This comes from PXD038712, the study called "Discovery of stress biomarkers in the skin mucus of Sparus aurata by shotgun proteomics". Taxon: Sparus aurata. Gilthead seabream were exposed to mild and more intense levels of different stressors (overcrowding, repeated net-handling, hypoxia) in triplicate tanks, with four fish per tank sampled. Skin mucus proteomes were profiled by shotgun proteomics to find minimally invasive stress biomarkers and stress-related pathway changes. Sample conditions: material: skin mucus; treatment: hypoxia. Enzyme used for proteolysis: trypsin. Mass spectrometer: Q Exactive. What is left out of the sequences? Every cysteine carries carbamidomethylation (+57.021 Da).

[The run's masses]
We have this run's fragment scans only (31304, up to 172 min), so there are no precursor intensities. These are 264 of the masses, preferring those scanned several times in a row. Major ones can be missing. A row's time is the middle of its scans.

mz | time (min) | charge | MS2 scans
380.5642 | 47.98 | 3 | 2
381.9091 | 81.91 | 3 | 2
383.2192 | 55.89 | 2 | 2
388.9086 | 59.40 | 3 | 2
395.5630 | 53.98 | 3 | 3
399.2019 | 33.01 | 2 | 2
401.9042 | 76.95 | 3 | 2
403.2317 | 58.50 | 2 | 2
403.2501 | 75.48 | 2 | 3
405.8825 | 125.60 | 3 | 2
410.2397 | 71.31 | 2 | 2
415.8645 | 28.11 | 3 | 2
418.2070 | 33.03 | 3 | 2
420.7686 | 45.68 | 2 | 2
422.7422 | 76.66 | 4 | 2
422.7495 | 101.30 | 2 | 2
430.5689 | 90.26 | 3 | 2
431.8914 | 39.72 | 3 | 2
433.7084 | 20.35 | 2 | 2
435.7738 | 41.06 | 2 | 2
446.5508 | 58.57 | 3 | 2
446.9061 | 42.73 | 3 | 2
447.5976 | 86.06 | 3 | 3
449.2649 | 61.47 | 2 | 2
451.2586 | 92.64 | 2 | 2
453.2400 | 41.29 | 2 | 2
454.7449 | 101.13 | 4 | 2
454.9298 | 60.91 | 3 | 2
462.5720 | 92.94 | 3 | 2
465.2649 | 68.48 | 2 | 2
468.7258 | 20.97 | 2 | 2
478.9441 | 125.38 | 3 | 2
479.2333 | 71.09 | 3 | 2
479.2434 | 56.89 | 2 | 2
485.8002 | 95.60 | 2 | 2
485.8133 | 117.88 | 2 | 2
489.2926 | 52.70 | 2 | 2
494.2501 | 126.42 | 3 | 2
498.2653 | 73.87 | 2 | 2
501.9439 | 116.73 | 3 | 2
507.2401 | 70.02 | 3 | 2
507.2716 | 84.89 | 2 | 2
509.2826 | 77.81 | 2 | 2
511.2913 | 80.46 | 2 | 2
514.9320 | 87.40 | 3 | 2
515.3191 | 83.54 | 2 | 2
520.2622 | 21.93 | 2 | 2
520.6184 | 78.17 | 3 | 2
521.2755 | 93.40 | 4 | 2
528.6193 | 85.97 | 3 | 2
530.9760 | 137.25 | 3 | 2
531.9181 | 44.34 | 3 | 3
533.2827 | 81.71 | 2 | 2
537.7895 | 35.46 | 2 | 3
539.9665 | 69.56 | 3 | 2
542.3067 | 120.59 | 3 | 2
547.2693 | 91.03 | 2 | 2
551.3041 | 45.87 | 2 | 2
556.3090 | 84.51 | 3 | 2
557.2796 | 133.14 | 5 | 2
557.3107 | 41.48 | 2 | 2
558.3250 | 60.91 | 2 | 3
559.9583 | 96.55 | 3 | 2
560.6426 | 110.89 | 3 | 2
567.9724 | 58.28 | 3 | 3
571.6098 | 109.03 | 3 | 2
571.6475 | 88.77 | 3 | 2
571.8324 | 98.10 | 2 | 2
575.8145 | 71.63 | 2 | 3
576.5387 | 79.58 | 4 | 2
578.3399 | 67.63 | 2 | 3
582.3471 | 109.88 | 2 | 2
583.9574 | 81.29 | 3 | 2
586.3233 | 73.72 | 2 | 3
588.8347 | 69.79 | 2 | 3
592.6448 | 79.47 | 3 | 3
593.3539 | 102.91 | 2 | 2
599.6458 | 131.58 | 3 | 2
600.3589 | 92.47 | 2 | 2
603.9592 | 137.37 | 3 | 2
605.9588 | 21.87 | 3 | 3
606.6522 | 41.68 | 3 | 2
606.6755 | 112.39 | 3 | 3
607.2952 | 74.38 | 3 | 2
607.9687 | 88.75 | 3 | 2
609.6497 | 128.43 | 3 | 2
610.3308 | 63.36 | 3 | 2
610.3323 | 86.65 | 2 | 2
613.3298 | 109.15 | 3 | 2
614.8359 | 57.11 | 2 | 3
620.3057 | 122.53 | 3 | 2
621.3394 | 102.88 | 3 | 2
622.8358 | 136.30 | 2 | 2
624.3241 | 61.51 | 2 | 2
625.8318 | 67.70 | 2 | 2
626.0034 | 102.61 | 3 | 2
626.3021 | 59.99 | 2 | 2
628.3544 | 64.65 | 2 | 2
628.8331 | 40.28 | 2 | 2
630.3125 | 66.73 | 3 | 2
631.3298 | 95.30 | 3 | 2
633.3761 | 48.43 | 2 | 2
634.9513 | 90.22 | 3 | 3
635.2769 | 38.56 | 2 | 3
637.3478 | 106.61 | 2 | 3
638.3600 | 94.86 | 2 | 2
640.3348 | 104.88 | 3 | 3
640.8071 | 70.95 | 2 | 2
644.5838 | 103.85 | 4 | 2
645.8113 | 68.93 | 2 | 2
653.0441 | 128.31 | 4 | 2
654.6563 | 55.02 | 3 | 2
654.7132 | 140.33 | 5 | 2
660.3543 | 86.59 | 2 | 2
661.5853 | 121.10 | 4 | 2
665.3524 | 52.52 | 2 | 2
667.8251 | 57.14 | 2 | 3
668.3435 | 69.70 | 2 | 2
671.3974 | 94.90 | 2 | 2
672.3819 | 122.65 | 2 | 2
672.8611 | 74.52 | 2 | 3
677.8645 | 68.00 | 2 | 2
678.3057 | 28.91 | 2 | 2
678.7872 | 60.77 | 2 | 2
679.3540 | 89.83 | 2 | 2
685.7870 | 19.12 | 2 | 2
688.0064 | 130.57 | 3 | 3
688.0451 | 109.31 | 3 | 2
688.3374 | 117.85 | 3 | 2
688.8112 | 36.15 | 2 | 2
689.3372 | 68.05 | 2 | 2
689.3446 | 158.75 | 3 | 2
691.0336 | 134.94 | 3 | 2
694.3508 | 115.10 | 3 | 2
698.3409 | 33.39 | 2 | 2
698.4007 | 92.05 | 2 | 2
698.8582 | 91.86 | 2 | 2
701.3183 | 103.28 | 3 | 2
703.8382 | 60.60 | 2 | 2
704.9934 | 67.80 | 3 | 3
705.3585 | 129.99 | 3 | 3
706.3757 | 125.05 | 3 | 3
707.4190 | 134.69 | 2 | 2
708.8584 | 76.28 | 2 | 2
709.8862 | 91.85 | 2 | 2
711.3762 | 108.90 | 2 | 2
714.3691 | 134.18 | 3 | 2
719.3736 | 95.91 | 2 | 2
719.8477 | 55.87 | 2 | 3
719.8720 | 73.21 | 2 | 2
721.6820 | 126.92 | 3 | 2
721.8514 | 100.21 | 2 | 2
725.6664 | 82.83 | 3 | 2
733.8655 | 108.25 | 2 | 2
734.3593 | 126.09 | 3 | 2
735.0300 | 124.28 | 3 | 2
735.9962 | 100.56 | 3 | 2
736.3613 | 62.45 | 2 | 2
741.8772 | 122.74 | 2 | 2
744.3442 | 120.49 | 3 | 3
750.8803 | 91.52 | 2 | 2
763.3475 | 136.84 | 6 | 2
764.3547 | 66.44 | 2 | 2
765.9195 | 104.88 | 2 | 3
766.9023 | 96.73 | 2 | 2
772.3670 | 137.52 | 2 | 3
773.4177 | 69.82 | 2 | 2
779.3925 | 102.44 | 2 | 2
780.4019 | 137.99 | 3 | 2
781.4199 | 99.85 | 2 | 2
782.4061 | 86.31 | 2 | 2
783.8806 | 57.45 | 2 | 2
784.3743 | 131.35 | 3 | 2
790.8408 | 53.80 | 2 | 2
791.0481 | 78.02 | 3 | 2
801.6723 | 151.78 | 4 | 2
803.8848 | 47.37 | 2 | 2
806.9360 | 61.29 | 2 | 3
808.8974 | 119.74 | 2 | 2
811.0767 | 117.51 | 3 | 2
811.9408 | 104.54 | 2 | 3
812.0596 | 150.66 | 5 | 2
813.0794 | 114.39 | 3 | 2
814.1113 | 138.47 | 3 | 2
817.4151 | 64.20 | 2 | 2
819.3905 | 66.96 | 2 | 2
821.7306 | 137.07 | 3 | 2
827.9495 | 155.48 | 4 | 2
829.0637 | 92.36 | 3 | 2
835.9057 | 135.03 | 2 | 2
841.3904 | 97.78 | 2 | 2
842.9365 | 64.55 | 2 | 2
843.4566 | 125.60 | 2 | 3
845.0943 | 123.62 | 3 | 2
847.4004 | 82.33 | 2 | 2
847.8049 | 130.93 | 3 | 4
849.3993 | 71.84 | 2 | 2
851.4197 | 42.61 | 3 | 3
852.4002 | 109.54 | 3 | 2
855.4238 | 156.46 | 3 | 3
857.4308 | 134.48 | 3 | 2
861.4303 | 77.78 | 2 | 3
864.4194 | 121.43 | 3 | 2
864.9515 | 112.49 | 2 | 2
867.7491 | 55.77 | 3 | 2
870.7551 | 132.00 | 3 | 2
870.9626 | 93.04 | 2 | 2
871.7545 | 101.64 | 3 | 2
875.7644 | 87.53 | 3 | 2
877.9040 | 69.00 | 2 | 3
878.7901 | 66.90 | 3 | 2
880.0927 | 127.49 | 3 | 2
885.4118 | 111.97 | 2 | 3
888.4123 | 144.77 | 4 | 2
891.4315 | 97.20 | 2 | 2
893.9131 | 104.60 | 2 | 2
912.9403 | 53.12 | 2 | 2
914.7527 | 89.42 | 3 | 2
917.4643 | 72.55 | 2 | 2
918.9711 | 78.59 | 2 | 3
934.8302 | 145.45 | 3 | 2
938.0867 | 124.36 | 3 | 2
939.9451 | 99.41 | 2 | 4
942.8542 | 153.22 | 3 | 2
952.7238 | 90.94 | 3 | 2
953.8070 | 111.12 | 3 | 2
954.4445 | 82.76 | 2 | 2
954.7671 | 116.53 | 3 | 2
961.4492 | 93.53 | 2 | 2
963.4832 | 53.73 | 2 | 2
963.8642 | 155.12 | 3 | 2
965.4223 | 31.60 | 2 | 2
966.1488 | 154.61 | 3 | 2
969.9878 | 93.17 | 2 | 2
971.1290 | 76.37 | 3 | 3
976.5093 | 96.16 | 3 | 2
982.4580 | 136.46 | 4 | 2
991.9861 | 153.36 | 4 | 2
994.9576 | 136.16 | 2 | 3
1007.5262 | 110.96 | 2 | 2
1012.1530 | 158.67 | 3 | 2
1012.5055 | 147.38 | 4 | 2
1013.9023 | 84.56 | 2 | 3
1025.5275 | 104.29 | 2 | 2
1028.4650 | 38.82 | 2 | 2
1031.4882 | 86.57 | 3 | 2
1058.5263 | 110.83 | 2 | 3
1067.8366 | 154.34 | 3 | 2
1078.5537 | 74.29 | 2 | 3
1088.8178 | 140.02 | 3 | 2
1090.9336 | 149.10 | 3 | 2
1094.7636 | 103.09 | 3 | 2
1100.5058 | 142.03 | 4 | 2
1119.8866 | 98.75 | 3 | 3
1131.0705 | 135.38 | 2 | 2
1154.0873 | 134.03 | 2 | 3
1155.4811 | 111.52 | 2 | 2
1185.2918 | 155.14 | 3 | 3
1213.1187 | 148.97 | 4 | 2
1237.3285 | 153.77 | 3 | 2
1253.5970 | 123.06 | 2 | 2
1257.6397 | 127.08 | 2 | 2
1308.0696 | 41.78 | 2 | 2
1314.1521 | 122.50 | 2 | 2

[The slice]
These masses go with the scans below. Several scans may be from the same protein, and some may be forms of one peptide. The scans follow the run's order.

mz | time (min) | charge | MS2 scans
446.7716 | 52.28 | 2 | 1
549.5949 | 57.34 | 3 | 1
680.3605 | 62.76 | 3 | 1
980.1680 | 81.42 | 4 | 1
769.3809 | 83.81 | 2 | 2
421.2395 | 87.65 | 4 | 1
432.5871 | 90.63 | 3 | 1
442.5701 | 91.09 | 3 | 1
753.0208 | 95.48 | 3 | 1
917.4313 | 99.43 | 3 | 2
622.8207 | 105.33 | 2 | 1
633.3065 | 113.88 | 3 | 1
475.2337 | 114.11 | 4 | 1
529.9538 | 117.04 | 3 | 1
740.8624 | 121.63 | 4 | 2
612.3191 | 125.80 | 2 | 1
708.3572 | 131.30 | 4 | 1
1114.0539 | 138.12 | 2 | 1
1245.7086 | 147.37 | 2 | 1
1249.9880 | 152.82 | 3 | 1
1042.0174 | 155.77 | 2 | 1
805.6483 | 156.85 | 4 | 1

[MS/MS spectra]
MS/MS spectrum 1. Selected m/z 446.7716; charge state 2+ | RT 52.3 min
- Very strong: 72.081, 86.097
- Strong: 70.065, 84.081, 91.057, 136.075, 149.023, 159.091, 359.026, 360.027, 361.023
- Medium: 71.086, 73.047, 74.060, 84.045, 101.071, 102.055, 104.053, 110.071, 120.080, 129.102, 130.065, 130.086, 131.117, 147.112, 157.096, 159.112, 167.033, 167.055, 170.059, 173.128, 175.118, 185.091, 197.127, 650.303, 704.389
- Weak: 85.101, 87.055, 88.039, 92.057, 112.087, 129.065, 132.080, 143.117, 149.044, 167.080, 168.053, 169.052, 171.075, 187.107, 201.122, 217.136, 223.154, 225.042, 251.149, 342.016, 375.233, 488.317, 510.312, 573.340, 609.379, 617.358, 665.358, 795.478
First choice: PSVVVHVR (prob. 65%)
Matched peaks:
immonium P	70.065
immonium V	72.081
immonium H	110.071
immonium R-NH3	112.087
a2	157.096
b2-H2O	167.080
y1	175.118
b2	185.091
y4	510.312
y5	609.379
y7	795.478

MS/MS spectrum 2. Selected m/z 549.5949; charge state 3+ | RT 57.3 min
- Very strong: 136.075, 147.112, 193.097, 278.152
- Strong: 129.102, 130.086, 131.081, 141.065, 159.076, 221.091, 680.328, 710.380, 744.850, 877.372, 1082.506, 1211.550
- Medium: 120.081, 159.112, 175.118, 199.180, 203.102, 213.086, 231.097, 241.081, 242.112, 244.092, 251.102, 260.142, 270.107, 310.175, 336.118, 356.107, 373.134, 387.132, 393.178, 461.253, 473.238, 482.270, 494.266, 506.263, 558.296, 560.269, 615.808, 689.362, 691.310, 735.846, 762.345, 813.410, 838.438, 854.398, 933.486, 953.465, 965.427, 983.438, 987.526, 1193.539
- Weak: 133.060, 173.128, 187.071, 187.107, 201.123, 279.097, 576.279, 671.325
First choice: GTEEDQPRIDIDMK (prob. 99%)
Matched peaks:
y1-H2O	129.102
y1-NH3	130.086
a2	131.081
b2-H2O	141.065
y1	147.112
b2	159.076
y2-H2O	260.142
b3-H2O	270.107
y2	278.152
int(EDQ)	373.134
y3	393.178
int(PRID)	482.270
y8++	494.266
y4	506.263
y9++	558.296
y10++	615.808
y11-H2O++	671.325
y11++	680.328
int(PRIDID)	710.380
y12-H2O++	735.846
y12++	744.850
y8	987.526

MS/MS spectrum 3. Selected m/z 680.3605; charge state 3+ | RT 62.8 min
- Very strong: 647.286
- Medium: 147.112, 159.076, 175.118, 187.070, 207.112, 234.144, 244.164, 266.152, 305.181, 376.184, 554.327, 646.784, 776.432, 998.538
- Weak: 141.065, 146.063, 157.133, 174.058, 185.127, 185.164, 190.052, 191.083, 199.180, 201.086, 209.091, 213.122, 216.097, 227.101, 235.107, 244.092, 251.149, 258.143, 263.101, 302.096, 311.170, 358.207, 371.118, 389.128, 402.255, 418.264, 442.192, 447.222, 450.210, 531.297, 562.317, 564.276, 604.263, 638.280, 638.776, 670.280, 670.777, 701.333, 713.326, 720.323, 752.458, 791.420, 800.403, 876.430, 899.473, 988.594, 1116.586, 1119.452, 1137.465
First choice: GEDSVPETVHHVVVPVNPK (prob. 90%)
Matched peaks:
y1	147.112
a2	159.076
b2	187.070
y2	244.164
b3	302.096
int(PVN)	311.170
y3	358.207
b4-H2O	371.118
b4	389.128
y5	554.327
int(PETVH)	564.276
int(PETVHH)	701.333
y7	752.458
y14++	776.432
y9	988.594

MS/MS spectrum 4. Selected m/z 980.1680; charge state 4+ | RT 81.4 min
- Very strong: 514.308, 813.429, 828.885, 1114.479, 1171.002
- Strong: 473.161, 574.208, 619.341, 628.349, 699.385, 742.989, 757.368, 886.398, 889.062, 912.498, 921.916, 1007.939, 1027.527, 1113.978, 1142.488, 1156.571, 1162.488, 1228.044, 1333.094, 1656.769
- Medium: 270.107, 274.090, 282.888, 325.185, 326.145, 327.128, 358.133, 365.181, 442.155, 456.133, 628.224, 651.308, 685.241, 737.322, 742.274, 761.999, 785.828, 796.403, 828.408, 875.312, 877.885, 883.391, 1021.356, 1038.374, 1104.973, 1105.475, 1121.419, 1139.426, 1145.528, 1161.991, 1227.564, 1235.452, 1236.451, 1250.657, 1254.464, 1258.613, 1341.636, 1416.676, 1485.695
First choice: NDQDTWDYTNPNLGGPDGDADGNGSNAEDVNANPNKR (prob. 99%)
Matched peaks:
int(GPD)	270.107
int(PNL)	325.185
int(NPN)	326.145
int(GGPD)	327.128
b3	358.133
b4-NH3	456.133
b4	473.161
y4	514.308
b5	574.208
y5	628.349
y6	699.385
b6-H2O	742.274
y22+++	742.989
y23+++	761.999
y7-NH3	796.403
y7	813.429
y16++	828.885
b7	875.312
y17-NH3++	877.885
y17++	886.398
y27+++	889.062
y8	912.498
y18++	921.916
y20++	1007.939
b8-NH3	1021.356
y9	1027.527
b8	1038.374
y22-H2O++	1104.973
y22-NH3++	1105.475
y22++	1113.978
y22++ isotope	1114.479
b9-H2O	1121.419
b9	1139.426
y23++	1142.488
y10	1156.571
y24-H2O++	1161.991
y24-NH3++	1162.488
y24++	1171.002
b10-H2O	1235.452
b10-H2O isotope	1236.451
y27++	1333.094
y12	1341.636
y14	1485.695
y16	1656.769

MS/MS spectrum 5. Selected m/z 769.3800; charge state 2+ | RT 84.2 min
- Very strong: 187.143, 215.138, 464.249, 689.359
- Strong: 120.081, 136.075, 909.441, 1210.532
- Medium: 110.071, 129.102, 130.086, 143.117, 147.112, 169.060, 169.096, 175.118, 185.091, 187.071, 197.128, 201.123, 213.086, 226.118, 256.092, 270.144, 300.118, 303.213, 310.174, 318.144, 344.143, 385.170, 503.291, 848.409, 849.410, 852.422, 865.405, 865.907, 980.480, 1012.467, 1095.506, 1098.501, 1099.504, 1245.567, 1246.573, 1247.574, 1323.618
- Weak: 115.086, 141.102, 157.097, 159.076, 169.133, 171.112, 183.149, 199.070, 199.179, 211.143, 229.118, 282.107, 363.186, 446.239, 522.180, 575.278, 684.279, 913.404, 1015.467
First choice: TLLDDAGYPQPGYK (prob. 99%)
Matched peaks:
y1-H2O	129.102
y1-NH3	130.086
immonium Y	136.075
y1	147.112
int(DA-CO)	159.076
int(DA)	187.071
a2	187.143
b2-H2O	197.128
int(LD-CO)	201.123
b2	215.138
int(PQ)	226.118
int(LD)	229.118
y2	310.174
int(GYP)	318.144
int(LDD)	344.143
y4-H2O	446.239
y4	464.249
y5-NH3	575.278
y6	689.359
y7	852.422
y8	909.441
y9	980.480
y10	1095.506
y11	1210.532
y12	1323.618

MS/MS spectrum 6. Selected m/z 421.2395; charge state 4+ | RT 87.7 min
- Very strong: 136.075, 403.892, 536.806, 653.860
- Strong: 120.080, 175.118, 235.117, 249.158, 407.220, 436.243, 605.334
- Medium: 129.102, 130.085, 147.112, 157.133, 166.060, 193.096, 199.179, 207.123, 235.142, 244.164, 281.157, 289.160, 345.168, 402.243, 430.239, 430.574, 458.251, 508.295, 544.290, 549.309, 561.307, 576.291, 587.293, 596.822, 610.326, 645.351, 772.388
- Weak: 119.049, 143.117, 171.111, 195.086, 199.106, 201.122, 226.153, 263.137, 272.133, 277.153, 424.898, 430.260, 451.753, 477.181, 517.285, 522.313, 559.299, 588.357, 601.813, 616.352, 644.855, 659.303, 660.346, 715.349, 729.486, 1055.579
First choice: VYIPHGLILDRTER (prob. 99%)
Matched peaks:
immonium Y	136.075
int(GL-CO)	143.117
int(GL)	171.111
y1	175.118
int(HG)	195.086
int(PH-CO)	207.123
int(PH)	235.117
a2	235.142
int(YI-CO)	249.158
b2	263.137
int(DR)	272.133
int(YI)	277.153
y4++	281.157
y10+++	403.892
y11+++	436.243
y7++	451.753
y8++	508.295
y9++	536.806
y4	561.307
y10-NH3++	596.822
y10++	605.334
b5	610.326
y11-H2O++	644.855
y11-NH3++	645.351
y11++	653.860
y5-NH3	659.303
y6-NH3	772.388
y9-NH3	1055.579

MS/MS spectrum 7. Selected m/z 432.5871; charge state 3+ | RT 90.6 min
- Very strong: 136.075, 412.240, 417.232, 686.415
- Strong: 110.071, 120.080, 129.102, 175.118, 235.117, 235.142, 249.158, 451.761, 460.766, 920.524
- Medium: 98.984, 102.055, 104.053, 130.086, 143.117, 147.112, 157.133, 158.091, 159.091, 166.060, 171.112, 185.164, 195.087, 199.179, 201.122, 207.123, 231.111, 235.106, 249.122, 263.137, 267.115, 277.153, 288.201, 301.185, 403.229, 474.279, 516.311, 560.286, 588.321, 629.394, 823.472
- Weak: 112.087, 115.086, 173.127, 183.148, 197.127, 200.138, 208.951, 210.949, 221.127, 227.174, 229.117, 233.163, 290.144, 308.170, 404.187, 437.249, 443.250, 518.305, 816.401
Relative to scan 6, the neutral mass is about 386.19 Da lighter. The peaks in common include scan 6's b2 and y1. Shifted by that mass, divided by the ion's charge: that scan's y10++ to 412.240 (y7++ here), y11++ to 460.766 (y8++ here).
First choice: VYIPHGLILDR (prob. 99%)
Matched peaks:
immonium H	110.071
immonium R-NH3	112.087
immonium Y	136.075
int(GL-CO)	143.117
y1-NH3	158.091
int(GL)	171.112
y1	175.118
int(HG)	195.087
int(LI-CO)	199.179
int(LD-CO)	201.122
int(PH-CO)	207.123
int(LI)	227.174
int(LD)	229.117
int(PH)	235.117
a2	235.142
int(YI-CO)	249.158
b2	263.137
int(YI)	277.153
y2	290.144
int(HGL)	308.170
y3	403.229
y7++	412.240
y8-H2O++	451.761
y8++	460.766
y4	516.311
int(PHGLI)	518.305
y5	629.394
y6	686.415
y7	823.472
y8	920.524

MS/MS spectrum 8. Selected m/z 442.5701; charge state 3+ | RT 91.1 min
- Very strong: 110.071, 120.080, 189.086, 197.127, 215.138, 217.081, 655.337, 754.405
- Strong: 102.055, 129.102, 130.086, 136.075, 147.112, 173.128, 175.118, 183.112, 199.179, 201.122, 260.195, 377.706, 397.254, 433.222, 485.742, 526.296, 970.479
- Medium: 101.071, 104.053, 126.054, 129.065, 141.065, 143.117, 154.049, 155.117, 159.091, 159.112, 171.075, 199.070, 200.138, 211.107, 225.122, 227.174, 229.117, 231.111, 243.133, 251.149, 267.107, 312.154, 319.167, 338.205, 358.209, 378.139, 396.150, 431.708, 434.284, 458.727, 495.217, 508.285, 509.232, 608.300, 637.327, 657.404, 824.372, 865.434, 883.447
First choice: ELLSEVEEHLK (prob. 99%)
Matched peaks:
a1	102.055
immonium H	110.071
y1-H2O	129.102
y1-NH3	130.086
y1	147.112
int(LS-CO)	173.128
int(LS-H2O)	183.112
int(SE-CO)	189.086
int(SE-H2O)	199.070
int(LL-CO)	199.179
int(LS)	201.122
int(EV-H2O)	211.107
a2	215.138
int(SE)	217.081
b2-H2O	225.122
int(LL)	227.174
int(EV)	229.117
b2	243.133
int(HL)	251.149
y2	260.195
int(EH)	267.107
y5-H2O++	319.167
b3-H2O	338.205
y6++	377.706
int(EEH-H2O)	378.139
int(EEH)	396.150
y3	397.254
y7-H2O++	433.222
y8++	485.742
int(VEEH)	495.217
y4-H2O	508.285
int(EEHL)	509.232
y4	526.296
y5-H2O	637.327
y5	655.337
y6	754.405
y7-H2O	865.434
y7	883.447
y8	970.479

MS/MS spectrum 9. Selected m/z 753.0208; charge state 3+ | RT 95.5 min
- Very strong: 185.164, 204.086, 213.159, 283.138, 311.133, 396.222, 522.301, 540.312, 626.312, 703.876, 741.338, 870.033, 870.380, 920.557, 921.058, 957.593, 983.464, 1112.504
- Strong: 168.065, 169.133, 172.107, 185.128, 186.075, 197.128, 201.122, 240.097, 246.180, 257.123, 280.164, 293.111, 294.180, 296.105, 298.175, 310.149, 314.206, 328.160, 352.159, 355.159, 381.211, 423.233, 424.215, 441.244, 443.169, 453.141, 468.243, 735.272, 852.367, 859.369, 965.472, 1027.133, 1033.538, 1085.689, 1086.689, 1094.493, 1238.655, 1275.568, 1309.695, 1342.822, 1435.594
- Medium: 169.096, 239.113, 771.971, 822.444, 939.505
First choice: QQAIVPGQCYELEDGTSSFK (prob. 99%)
Matched peaks:
int(VP-CO)	169.133
int(AI)	185.128
int(IV-CO)	185.164
int(VP)	197.128
int(IV)	213.159
b2-H2O	239.113
b2-NH3	240.097
b2	257.123
int(PGQ)	283.138
int(YE)	293.111
y2	294.180
b3-H2O	310.149
b3-NH3	311.133
b3	328.160
y3	381.211
b4-H2O	423.233
b4-NH3	424.215
b4	441.244
int(PGQC)	443.169
int(CYE)	453.141
y4	468.243
b5-H2O	522.301
b5	540.312
y6	626.312
int(PGQCYE)	735.272
y7	741.338
b8	822.444
y8-H2O	852.367
y15++	859.369
y8	870.380
y9	983.464
y10-H2O	1094.493
y10	1112.504
y11	1275.568
y12	1435.594

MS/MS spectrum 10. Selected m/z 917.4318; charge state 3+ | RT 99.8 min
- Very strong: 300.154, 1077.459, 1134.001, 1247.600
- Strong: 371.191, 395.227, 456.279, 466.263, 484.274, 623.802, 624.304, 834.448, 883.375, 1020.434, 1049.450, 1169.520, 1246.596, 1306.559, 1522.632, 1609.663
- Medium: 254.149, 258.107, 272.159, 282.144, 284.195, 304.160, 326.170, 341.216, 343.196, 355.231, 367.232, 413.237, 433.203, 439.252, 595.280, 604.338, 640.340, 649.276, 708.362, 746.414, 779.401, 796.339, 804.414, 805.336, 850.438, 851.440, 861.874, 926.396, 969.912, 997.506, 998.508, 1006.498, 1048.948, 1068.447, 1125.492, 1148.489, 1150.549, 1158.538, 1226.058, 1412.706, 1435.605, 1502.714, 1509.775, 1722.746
First choice: EGILAIGGTSELSSEGTQHSFSEEER (prob. 99%)
Matched peaks:
a3	272.159
b3-H2O	282.144
int(GIL)	284.195
b3	300.154
y2	304.160
int(GILA)	355.231
b4-H2O	395.227
b4	413.237
y3	433.203
a5	456.279
b5-H2O	466.263
b5	484.274
y5	649.276
y6	796.339
y14++	805.336
y15++	861.874
y7	883.375
y16++	926.396
y17++	969.912
y8	1020.434
y19++	1048.948
y19++ isotope	1049.450
y20-H2O++	1068.447
y20++	1077.459
y21-NH3++	1125.492
y21++	1134.001
y9	1148.489
y22++	1169.520
y23++	1226.058
y11	1306.559
y12	1435.605
y13	1522.632
y14	1609.663
y15	1722.746

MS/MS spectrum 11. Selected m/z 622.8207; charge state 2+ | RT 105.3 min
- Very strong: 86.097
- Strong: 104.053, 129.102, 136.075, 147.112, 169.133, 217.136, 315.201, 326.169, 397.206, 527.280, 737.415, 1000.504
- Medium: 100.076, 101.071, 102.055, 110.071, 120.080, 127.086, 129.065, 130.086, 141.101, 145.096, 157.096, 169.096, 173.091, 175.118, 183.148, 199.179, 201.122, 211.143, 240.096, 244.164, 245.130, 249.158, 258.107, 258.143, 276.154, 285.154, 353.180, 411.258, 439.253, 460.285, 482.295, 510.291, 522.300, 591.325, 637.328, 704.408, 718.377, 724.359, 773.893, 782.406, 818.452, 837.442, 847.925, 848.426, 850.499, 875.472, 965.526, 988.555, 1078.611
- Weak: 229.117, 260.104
First choice: IMYLSDAYLR (prob. 99%)
Matched peaks:
immonium L/I	86.097
immonium M	104.053
immonium Y	136.075
y1	175.118
a2	217.136
b2	245.130
y4	522.300
y5	637.328
y6	724.359
y7	837.442
y8	1000.504

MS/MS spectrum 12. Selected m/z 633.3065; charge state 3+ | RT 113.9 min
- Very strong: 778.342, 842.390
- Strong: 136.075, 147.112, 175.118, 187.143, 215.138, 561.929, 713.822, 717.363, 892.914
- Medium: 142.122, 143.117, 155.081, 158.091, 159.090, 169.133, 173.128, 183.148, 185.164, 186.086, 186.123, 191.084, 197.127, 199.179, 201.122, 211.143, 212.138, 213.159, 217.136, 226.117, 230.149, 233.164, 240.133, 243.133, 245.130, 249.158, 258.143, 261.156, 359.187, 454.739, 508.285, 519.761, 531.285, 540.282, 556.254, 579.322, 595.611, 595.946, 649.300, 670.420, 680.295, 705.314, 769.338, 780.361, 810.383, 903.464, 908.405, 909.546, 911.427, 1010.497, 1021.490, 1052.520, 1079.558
First choice: ITKEEMEEMREIFGR (prob. 90%)
Matched peaks:
y1-NH3	158.091
y1	175.118
a2	187.143
b2-H2O	197.127
b2	215.138
int(TKE)	359.187
y7++	454.739
y13+++	561.929
y14+++	595.611
y14+++ isotope	595.946
y10++	649.300
y11-NH3++	705.314
y11++	713.822
y12-H2O++	769.338
y12++	778.342
y13++	842.390
y14++	892.914

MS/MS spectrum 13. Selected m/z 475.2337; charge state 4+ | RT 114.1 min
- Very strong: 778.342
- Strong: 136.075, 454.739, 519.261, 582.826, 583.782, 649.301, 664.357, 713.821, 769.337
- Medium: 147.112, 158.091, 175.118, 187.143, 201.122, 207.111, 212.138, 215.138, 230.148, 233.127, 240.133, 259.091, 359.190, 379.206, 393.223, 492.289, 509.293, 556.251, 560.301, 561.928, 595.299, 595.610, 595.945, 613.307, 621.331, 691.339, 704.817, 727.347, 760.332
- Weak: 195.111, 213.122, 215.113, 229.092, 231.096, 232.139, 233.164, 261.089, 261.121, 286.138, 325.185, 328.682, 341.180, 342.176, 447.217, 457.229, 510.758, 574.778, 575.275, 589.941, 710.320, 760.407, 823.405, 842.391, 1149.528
Same neutral mass as scan 12, at another charge and at about the same time. Recurring here: scan 12's y1, y7++, y10++, y11++, y12++, y13++, y13+++ and y14+++.
First choice: ITKEEMEEMREIFGR (prob. 99%)
Matched peaks:
y1-NH3	158.091
y1	175.118
a2	187.143
int(TK-H2O)	212.138
y2-NH3	215.113
b2	215.138
int(TK)	230.148
int(EE-CO)	231.096
y2	232.139
int(EE)	259.091
int(EM)	261.089
int(TKE-H2O)	341.180
int(TKE)	359.190
y3	379.206
y7++	454.739
y4	492.289
y8++	519.261
y13+++	561.928
y9-H2O++	574.778
y9-H2O++ isotope	575.275
y9++	583.782
y14+++	595.610
y14+++ isotope	595.945
y5	621.331
y10++	649.301
y11-H2O++	704.817
y11++	713.821
y6-NH3	760.407
y12-H2O++	769.337
y12++	778.342
y13++	842.391
y9-NH3	1149.528

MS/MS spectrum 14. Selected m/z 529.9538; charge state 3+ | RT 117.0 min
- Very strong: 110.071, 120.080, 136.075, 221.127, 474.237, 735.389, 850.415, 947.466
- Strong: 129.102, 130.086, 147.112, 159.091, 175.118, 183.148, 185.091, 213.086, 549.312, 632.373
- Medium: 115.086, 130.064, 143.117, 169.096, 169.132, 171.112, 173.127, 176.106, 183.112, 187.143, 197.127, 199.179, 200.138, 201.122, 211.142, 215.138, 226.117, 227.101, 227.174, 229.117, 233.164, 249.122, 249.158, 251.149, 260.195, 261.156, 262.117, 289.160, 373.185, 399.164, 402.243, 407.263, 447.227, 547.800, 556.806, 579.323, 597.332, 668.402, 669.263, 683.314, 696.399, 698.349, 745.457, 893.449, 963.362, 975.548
First choice: TFNLHTELPQFIK (prob. 99%)
Matched peaks:
immonium H	110.071
immonium F	120.080
y1-H2O	129.102
y1-NH3	130.086
y1	147.112
a2	221.127
b2	249.122
y2	260.195
int(PQF)	373.185
y3	407.263
y9-H2O++	547.800
y9++	556.806
y5	632.373
y12-NH3++	735.389
y6	745.457
y8	975.548
Likely co-fragmented peptide: IPDWFLNR, 2+, precursor 530.78. Ions: y1 175.118, b2 211.142, y2 289.160, y3 402.243, y4 549.312, y6 850.415, y7 947.466

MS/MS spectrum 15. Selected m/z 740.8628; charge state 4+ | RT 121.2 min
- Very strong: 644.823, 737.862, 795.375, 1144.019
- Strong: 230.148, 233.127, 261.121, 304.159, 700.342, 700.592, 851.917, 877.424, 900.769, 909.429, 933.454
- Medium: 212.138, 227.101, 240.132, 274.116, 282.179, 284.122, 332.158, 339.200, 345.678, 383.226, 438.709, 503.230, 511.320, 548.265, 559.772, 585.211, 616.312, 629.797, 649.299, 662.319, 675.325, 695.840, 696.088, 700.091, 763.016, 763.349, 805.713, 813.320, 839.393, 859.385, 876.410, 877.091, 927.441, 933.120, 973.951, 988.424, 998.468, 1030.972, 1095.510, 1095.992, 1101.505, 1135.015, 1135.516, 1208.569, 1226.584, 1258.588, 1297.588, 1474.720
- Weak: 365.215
First choice: YPALTKPENEDIDWGLLEGETREER (prob. 99%)
Matched peaks:
int(TK-H2O)	212.138
int(PE)	227.101
int(TK)	230.148
a2	233.127
b2	261.121
int(PAL)	282.179
y2	304.159
b3	332.158
y5++	345.678
int(PALT)	383.226
y7++	438.709
y8++	503.230
int(PALTK)	511.320
y9++	559.772
int(PENED)	585.211
y10++	616.312
b11++	629.797
y11++	644.823
y24++++	700.091
y24++++ isotope	700.342
y24++++ 2nd isotope	700.592
y12++	737.862
y19+++	763.016
y19+++ isotope	763.349
y13++	795.375
y20+++	805.713
y21+++	839.393
y14++	851.917
y7-NH3	859.385
y7	876.410
y22+++	877.091
y22+++ isotope	877.424
y23+++	900.769
y15++	909.429
y24+++	933.120
y24+++ isotope	933.454
y16++	973.951
y8-NH3	988.424
y17++	1030.972
y9-NH3	1101.505
y19-H2O++	1135.015
y19-NH3++	1135.516
y19++	1144.019
b11	1258.588
y12	1474.720

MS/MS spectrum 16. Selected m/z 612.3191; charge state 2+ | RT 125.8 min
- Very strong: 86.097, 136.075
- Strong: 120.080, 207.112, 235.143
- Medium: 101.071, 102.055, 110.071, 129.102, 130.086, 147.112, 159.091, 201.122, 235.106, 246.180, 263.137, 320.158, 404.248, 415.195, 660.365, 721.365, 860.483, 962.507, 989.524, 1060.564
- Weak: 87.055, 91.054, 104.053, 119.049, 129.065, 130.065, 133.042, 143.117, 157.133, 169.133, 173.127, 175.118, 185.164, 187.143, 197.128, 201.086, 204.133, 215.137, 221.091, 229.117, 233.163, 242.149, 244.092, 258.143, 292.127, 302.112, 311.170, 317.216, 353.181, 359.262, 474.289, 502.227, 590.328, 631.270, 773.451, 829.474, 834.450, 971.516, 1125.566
First choice: YAESLWDIVK (prob. 99%)
Matched peaks:
immonium L/I	86.097
immonium E	102.055
y1-H2O	129.102
y1-NH3	130.086
immonium Y	136.075
y1	147.112
immonium W	159.091
int(SL-CO)	173.127
int(AE)	201.086
int(SL)	201.122
a2	207.112
int(DI)	229.117
b2	235.106
y2	246.180
int(WD)	302.112
y3	359.262
int(LWD)	415.195
y4	474.289
int(SLWD)	502.227
y5	660.365
y6	773.451
y7	860.483
y8-H2O	971.516
y8	989.524
y9	1060.564
Likely co-fragmented peptide: VYGALMWSLGK, 2+, precursor 612.83. Ions: y2 204.133, b2 263.137, y3 317.216, b3 320.158, y4 404.248, y5 590.328, y6 721.365, y7 834.450, y9 962.507, y10 1125.566

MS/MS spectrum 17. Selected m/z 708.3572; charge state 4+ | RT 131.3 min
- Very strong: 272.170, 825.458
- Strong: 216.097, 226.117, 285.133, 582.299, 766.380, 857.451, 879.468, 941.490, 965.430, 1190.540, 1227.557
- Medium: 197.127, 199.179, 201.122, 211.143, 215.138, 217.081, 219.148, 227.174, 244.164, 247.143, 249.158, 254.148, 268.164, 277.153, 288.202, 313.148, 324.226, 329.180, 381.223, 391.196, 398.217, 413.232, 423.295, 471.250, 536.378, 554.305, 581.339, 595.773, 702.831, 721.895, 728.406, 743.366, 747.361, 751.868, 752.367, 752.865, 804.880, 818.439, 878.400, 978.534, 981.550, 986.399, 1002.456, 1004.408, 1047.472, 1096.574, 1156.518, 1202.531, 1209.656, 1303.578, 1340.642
First choice: DTSDKPADSSFQGITALDGVPFSLHPK (prob. 90%)
Matched peaks:
b2	217.081
y2	244.164
int(GVP)	254.148
y3	381.223
y7++	413.232
y5	581.339
int(PFSLH)	582.299
y6	728.406
y7	825.458
y9	981.550
b10-H2O	986.399
b10	1004.408
y10	1096.574
y11	1209.656

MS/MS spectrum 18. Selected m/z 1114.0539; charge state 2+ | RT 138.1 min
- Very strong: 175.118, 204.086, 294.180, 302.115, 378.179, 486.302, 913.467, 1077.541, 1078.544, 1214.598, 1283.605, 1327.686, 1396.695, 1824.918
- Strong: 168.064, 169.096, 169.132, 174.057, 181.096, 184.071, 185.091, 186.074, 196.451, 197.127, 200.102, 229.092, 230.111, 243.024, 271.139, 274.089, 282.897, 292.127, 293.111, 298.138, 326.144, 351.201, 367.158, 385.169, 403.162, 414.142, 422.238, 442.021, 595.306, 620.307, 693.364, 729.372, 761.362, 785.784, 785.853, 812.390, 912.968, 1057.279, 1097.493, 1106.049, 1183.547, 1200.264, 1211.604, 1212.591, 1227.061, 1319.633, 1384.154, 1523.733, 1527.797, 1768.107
First choice: (+42.01)-MQTPAESILHSGYFHPTLR (prob. 99%)
Matched peaks:
b1	174.057
y1	175.118
int(PAE)	298.138
b2	302.115
int(PAES)	385.169
b3	403.162
y4	486.302
y16++	912.968
y16++ isotope	913.467
y9	1077.541
y9 isotope	1078.544
y10	1214.598
y11	1327.686
y13	1527.797
y16	1824.918

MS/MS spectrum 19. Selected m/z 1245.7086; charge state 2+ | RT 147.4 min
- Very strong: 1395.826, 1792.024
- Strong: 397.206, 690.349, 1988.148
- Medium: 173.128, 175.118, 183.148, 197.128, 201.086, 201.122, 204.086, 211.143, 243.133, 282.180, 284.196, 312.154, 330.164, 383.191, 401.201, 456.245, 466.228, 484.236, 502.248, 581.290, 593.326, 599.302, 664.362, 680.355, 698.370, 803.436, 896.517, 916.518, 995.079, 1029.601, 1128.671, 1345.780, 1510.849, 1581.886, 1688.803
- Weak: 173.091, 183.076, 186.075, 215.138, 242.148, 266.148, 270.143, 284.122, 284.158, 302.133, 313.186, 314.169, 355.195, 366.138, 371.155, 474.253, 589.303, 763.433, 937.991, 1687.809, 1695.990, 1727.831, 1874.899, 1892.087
First choice: SLEATPVPLADPGLVILITNSNVR as its M+1 isotope (prob. 99%)
Matched peaks:
int(AT)	173.091
a2	173.128
y1	175.118
int(EA-H2O)	183.076
int(PL-CO)	183.148
int(PV)	197.128
int(EA)	201.086
b2	201.122
int(PL)	211.143
int(IT)	215.138
int(LE)	243.133
int(ATP)	270.143
int(PLA)	282.180
int(ADP)	284.122
int(EAT)	302.133
b3-H2O	312.154
int(LEA)	314.169
b3	330.164
b4-H2O	383.191
int(PLAD)	397.206
b4	401.201
a5	474.253
b5-H2O	484.236
b5	502.248
b6-H2O	581.290
y5	589.303
int(PVPLAD)	593.326
b6	599.302
b7-H2O	680.355
y6	690.349
b7	698.370
y7	803.436
y17++	896.517
y8	916.518
y9	1029.601
y10	1128.671
y13	1395.826
y14	1510.849
y15	1581.886
y17	1792.024
y19	1988.148

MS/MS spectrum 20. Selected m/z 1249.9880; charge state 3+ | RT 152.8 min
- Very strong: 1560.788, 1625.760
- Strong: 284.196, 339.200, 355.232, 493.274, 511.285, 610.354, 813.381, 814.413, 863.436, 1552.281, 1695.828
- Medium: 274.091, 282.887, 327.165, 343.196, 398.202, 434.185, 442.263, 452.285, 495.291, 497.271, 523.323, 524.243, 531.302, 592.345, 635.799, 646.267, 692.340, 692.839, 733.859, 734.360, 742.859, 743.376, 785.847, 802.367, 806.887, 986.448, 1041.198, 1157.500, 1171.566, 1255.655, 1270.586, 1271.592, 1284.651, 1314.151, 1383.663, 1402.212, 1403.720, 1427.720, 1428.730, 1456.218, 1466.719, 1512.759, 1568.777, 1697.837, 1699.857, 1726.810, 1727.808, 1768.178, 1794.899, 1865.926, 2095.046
First choice: AVIASSVPLGGGLSSSASLEVAVYTFLQQLRPDDGDK (prob. 90%)
Matched peaks:
b3	284.196
b4	355.232
y4	434.185
b5	442.263
int(PLGGGL)	495.291
b6-H2O	511.285
b7-H2O	610.354
y6	646.267
y7	802.367
y10	1171.566
y11	1284.651
y30-NH3++	1552.281
y30++	1560.788
y14	1695.828
y15	1794.899
y16	1865.926

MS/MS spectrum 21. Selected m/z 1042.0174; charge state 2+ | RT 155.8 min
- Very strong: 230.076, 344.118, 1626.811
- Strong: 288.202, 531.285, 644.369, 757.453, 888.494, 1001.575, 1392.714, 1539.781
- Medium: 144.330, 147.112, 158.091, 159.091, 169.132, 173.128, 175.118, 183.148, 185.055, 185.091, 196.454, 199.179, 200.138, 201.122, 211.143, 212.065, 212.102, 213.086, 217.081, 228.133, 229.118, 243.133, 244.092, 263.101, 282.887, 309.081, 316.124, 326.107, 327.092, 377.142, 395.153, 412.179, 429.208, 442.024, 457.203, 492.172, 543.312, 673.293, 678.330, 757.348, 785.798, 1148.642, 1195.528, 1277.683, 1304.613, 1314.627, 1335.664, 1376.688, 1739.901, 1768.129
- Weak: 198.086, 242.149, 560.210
First choice: DNNISFDEFLMILNELR (prob. 90%)
Matched peaks:
y1-NH3	158.091
int(IS-CO)	173.128
y1	175.118
int(NI-CO)	200.138
int(IS)	201.122
b2-H2O	212.065
int(NI)	228.133
b2	230.076
int(EL)	243.133
int(NE)	244.092
int(FD)	263.101
y2	288.202
a3	316.124
b3-H2O	326.107
b3-NH3	327.092
b3	344.118
a4	429.208
b4	457.203
y4	531.285
y5	644.369
b6-H2O	673.293
y6	757.453
y7	888.494
y8	1001.575
y9	1148.642
b10	1195.528
y10	1277.683
y11	1392.714
y12	1539.781
y13	1626.811
y14	1739.901

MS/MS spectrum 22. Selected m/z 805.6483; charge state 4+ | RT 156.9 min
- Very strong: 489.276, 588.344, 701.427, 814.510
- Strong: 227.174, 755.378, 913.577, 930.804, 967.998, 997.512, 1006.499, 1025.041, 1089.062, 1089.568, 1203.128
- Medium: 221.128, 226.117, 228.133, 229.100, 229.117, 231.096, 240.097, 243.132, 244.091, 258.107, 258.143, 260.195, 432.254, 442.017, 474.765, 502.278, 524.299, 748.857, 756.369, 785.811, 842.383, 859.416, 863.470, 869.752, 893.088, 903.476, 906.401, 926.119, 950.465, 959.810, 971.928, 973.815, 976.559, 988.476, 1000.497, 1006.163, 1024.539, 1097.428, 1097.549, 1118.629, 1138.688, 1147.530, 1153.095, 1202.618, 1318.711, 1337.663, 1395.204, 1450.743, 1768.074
First choice: unassigned
Seems to contain ions of: VPRPVQDALAAAEMKLDEIEQVILVGGSIR, 4+, precursor 805.19. Ions: y4 432.254, y5 489.276, y6 588.344, y7 701.427, y8 814.510, b8 863.470, y9 913.577, b9 976.559, b11 1118.629, b13 1318.711

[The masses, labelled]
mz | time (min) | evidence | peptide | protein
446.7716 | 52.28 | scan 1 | PSVVVHVR (uncertain) | HNRNPL, if the peptide is right
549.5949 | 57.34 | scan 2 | GTEEDQPRIDIDMK | PLS3
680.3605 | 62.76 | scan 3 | GEDSVPETVHHVVVPVNPK | DDX1
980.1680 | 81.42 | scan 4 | NDQDTWDYTNPNLGGPDGDADGNGSNAEDVNANPNKR | HNRNPL
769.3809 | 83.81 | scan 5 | TLLDDAGYPQPGYK | PLS3
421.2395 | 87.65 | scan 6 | VYIPHGLILDRTER | HPRT1
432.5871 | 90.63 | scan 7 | VYIPHGLILDR | HPRT1
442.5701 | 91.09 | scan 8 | ELLSEVEEHLK | DDX1
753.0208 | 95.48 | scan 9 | QQAIVPGQCYELEDGTSSFK | HNRNPL
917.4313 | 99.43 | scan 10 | EGILAIGGTSELSSEGTQHSFSEEER | PLS3
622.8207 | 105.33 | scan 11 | IMYLSDAYLR | SQOR
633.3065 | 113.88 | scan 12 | ITKEEMEEMREIFGR | PLS3
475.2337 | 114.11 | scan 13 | ITKEEMEEMREIFGR | PLS3
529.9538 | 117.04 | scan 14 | TFNLHTELPQFIK | TTLL12
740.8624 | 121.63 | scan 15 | YPALTKPENEDIDWGLLEGETREER | PLS3
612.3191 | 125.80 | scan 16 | YAESLWDIVK | SQOR
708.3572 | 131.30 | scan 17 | DTSDKPADSSFQGITALDGVPFSLHPK | mvb12a
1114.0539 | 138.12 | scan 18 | (+42.01)-MQTPAESILHSGYFHPTLR | ALAD
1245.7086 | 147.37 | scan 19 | SLEATPVPLADPGLVILITNSNVR as its M+1 isotope | galk1
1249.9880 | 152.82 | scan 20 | AVIASSVPLGGGLSSSASLEVAVYTFLQQLRPDDGDK | galk1
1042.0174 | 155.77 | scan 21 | DNNISFDEFLMILNELR | PLS3
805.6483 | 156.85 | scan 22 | no label | -

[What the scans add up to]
- Scans 2, 5, 10, 12, 13, 15 and 21: 6 peptides of Plastin-3 (PLS3, A0A671X3K8). These scans cover residues 9-23, 39-52, 65-81, 97-122, 309-322 and 373-397 of its 627 residues.
- Scans 3 and 8: 2 peptides of ATP-dependent RNA helicase (DDX1, A0A671WIC3). These scans cover residues 433-451 and 657-667 of its 740 residues.
- Scans 4 and 9: 2 peptides of Heterogeneous nuclear ribonucleoprotein L (HNRNPL, A0A671URG9). These scans cover residues 214-250 and 392-411 of its 552 residues. Scan 1 may belong here too.
- Scans 6 and 7: 2 peptides of Hypoxanthine phosphoribosyltransferase (HPRT1, A0A671X0N9). These scans cover residues 37-50 of its 220 residues.
- Scans 11 and 16: 2 peptides of Sulfide:quinone oxidoreductase, mitochondrial (SQOR, A0A671WFM4). These scans cover residues 266-275 and 300-309 of its 508 residues.
- Scans 19 and 20: 2 peptides of Galactokinase (galk1, A0A671VEI1). These scans cover residues 127-163 and 205-228 of its 393 residues.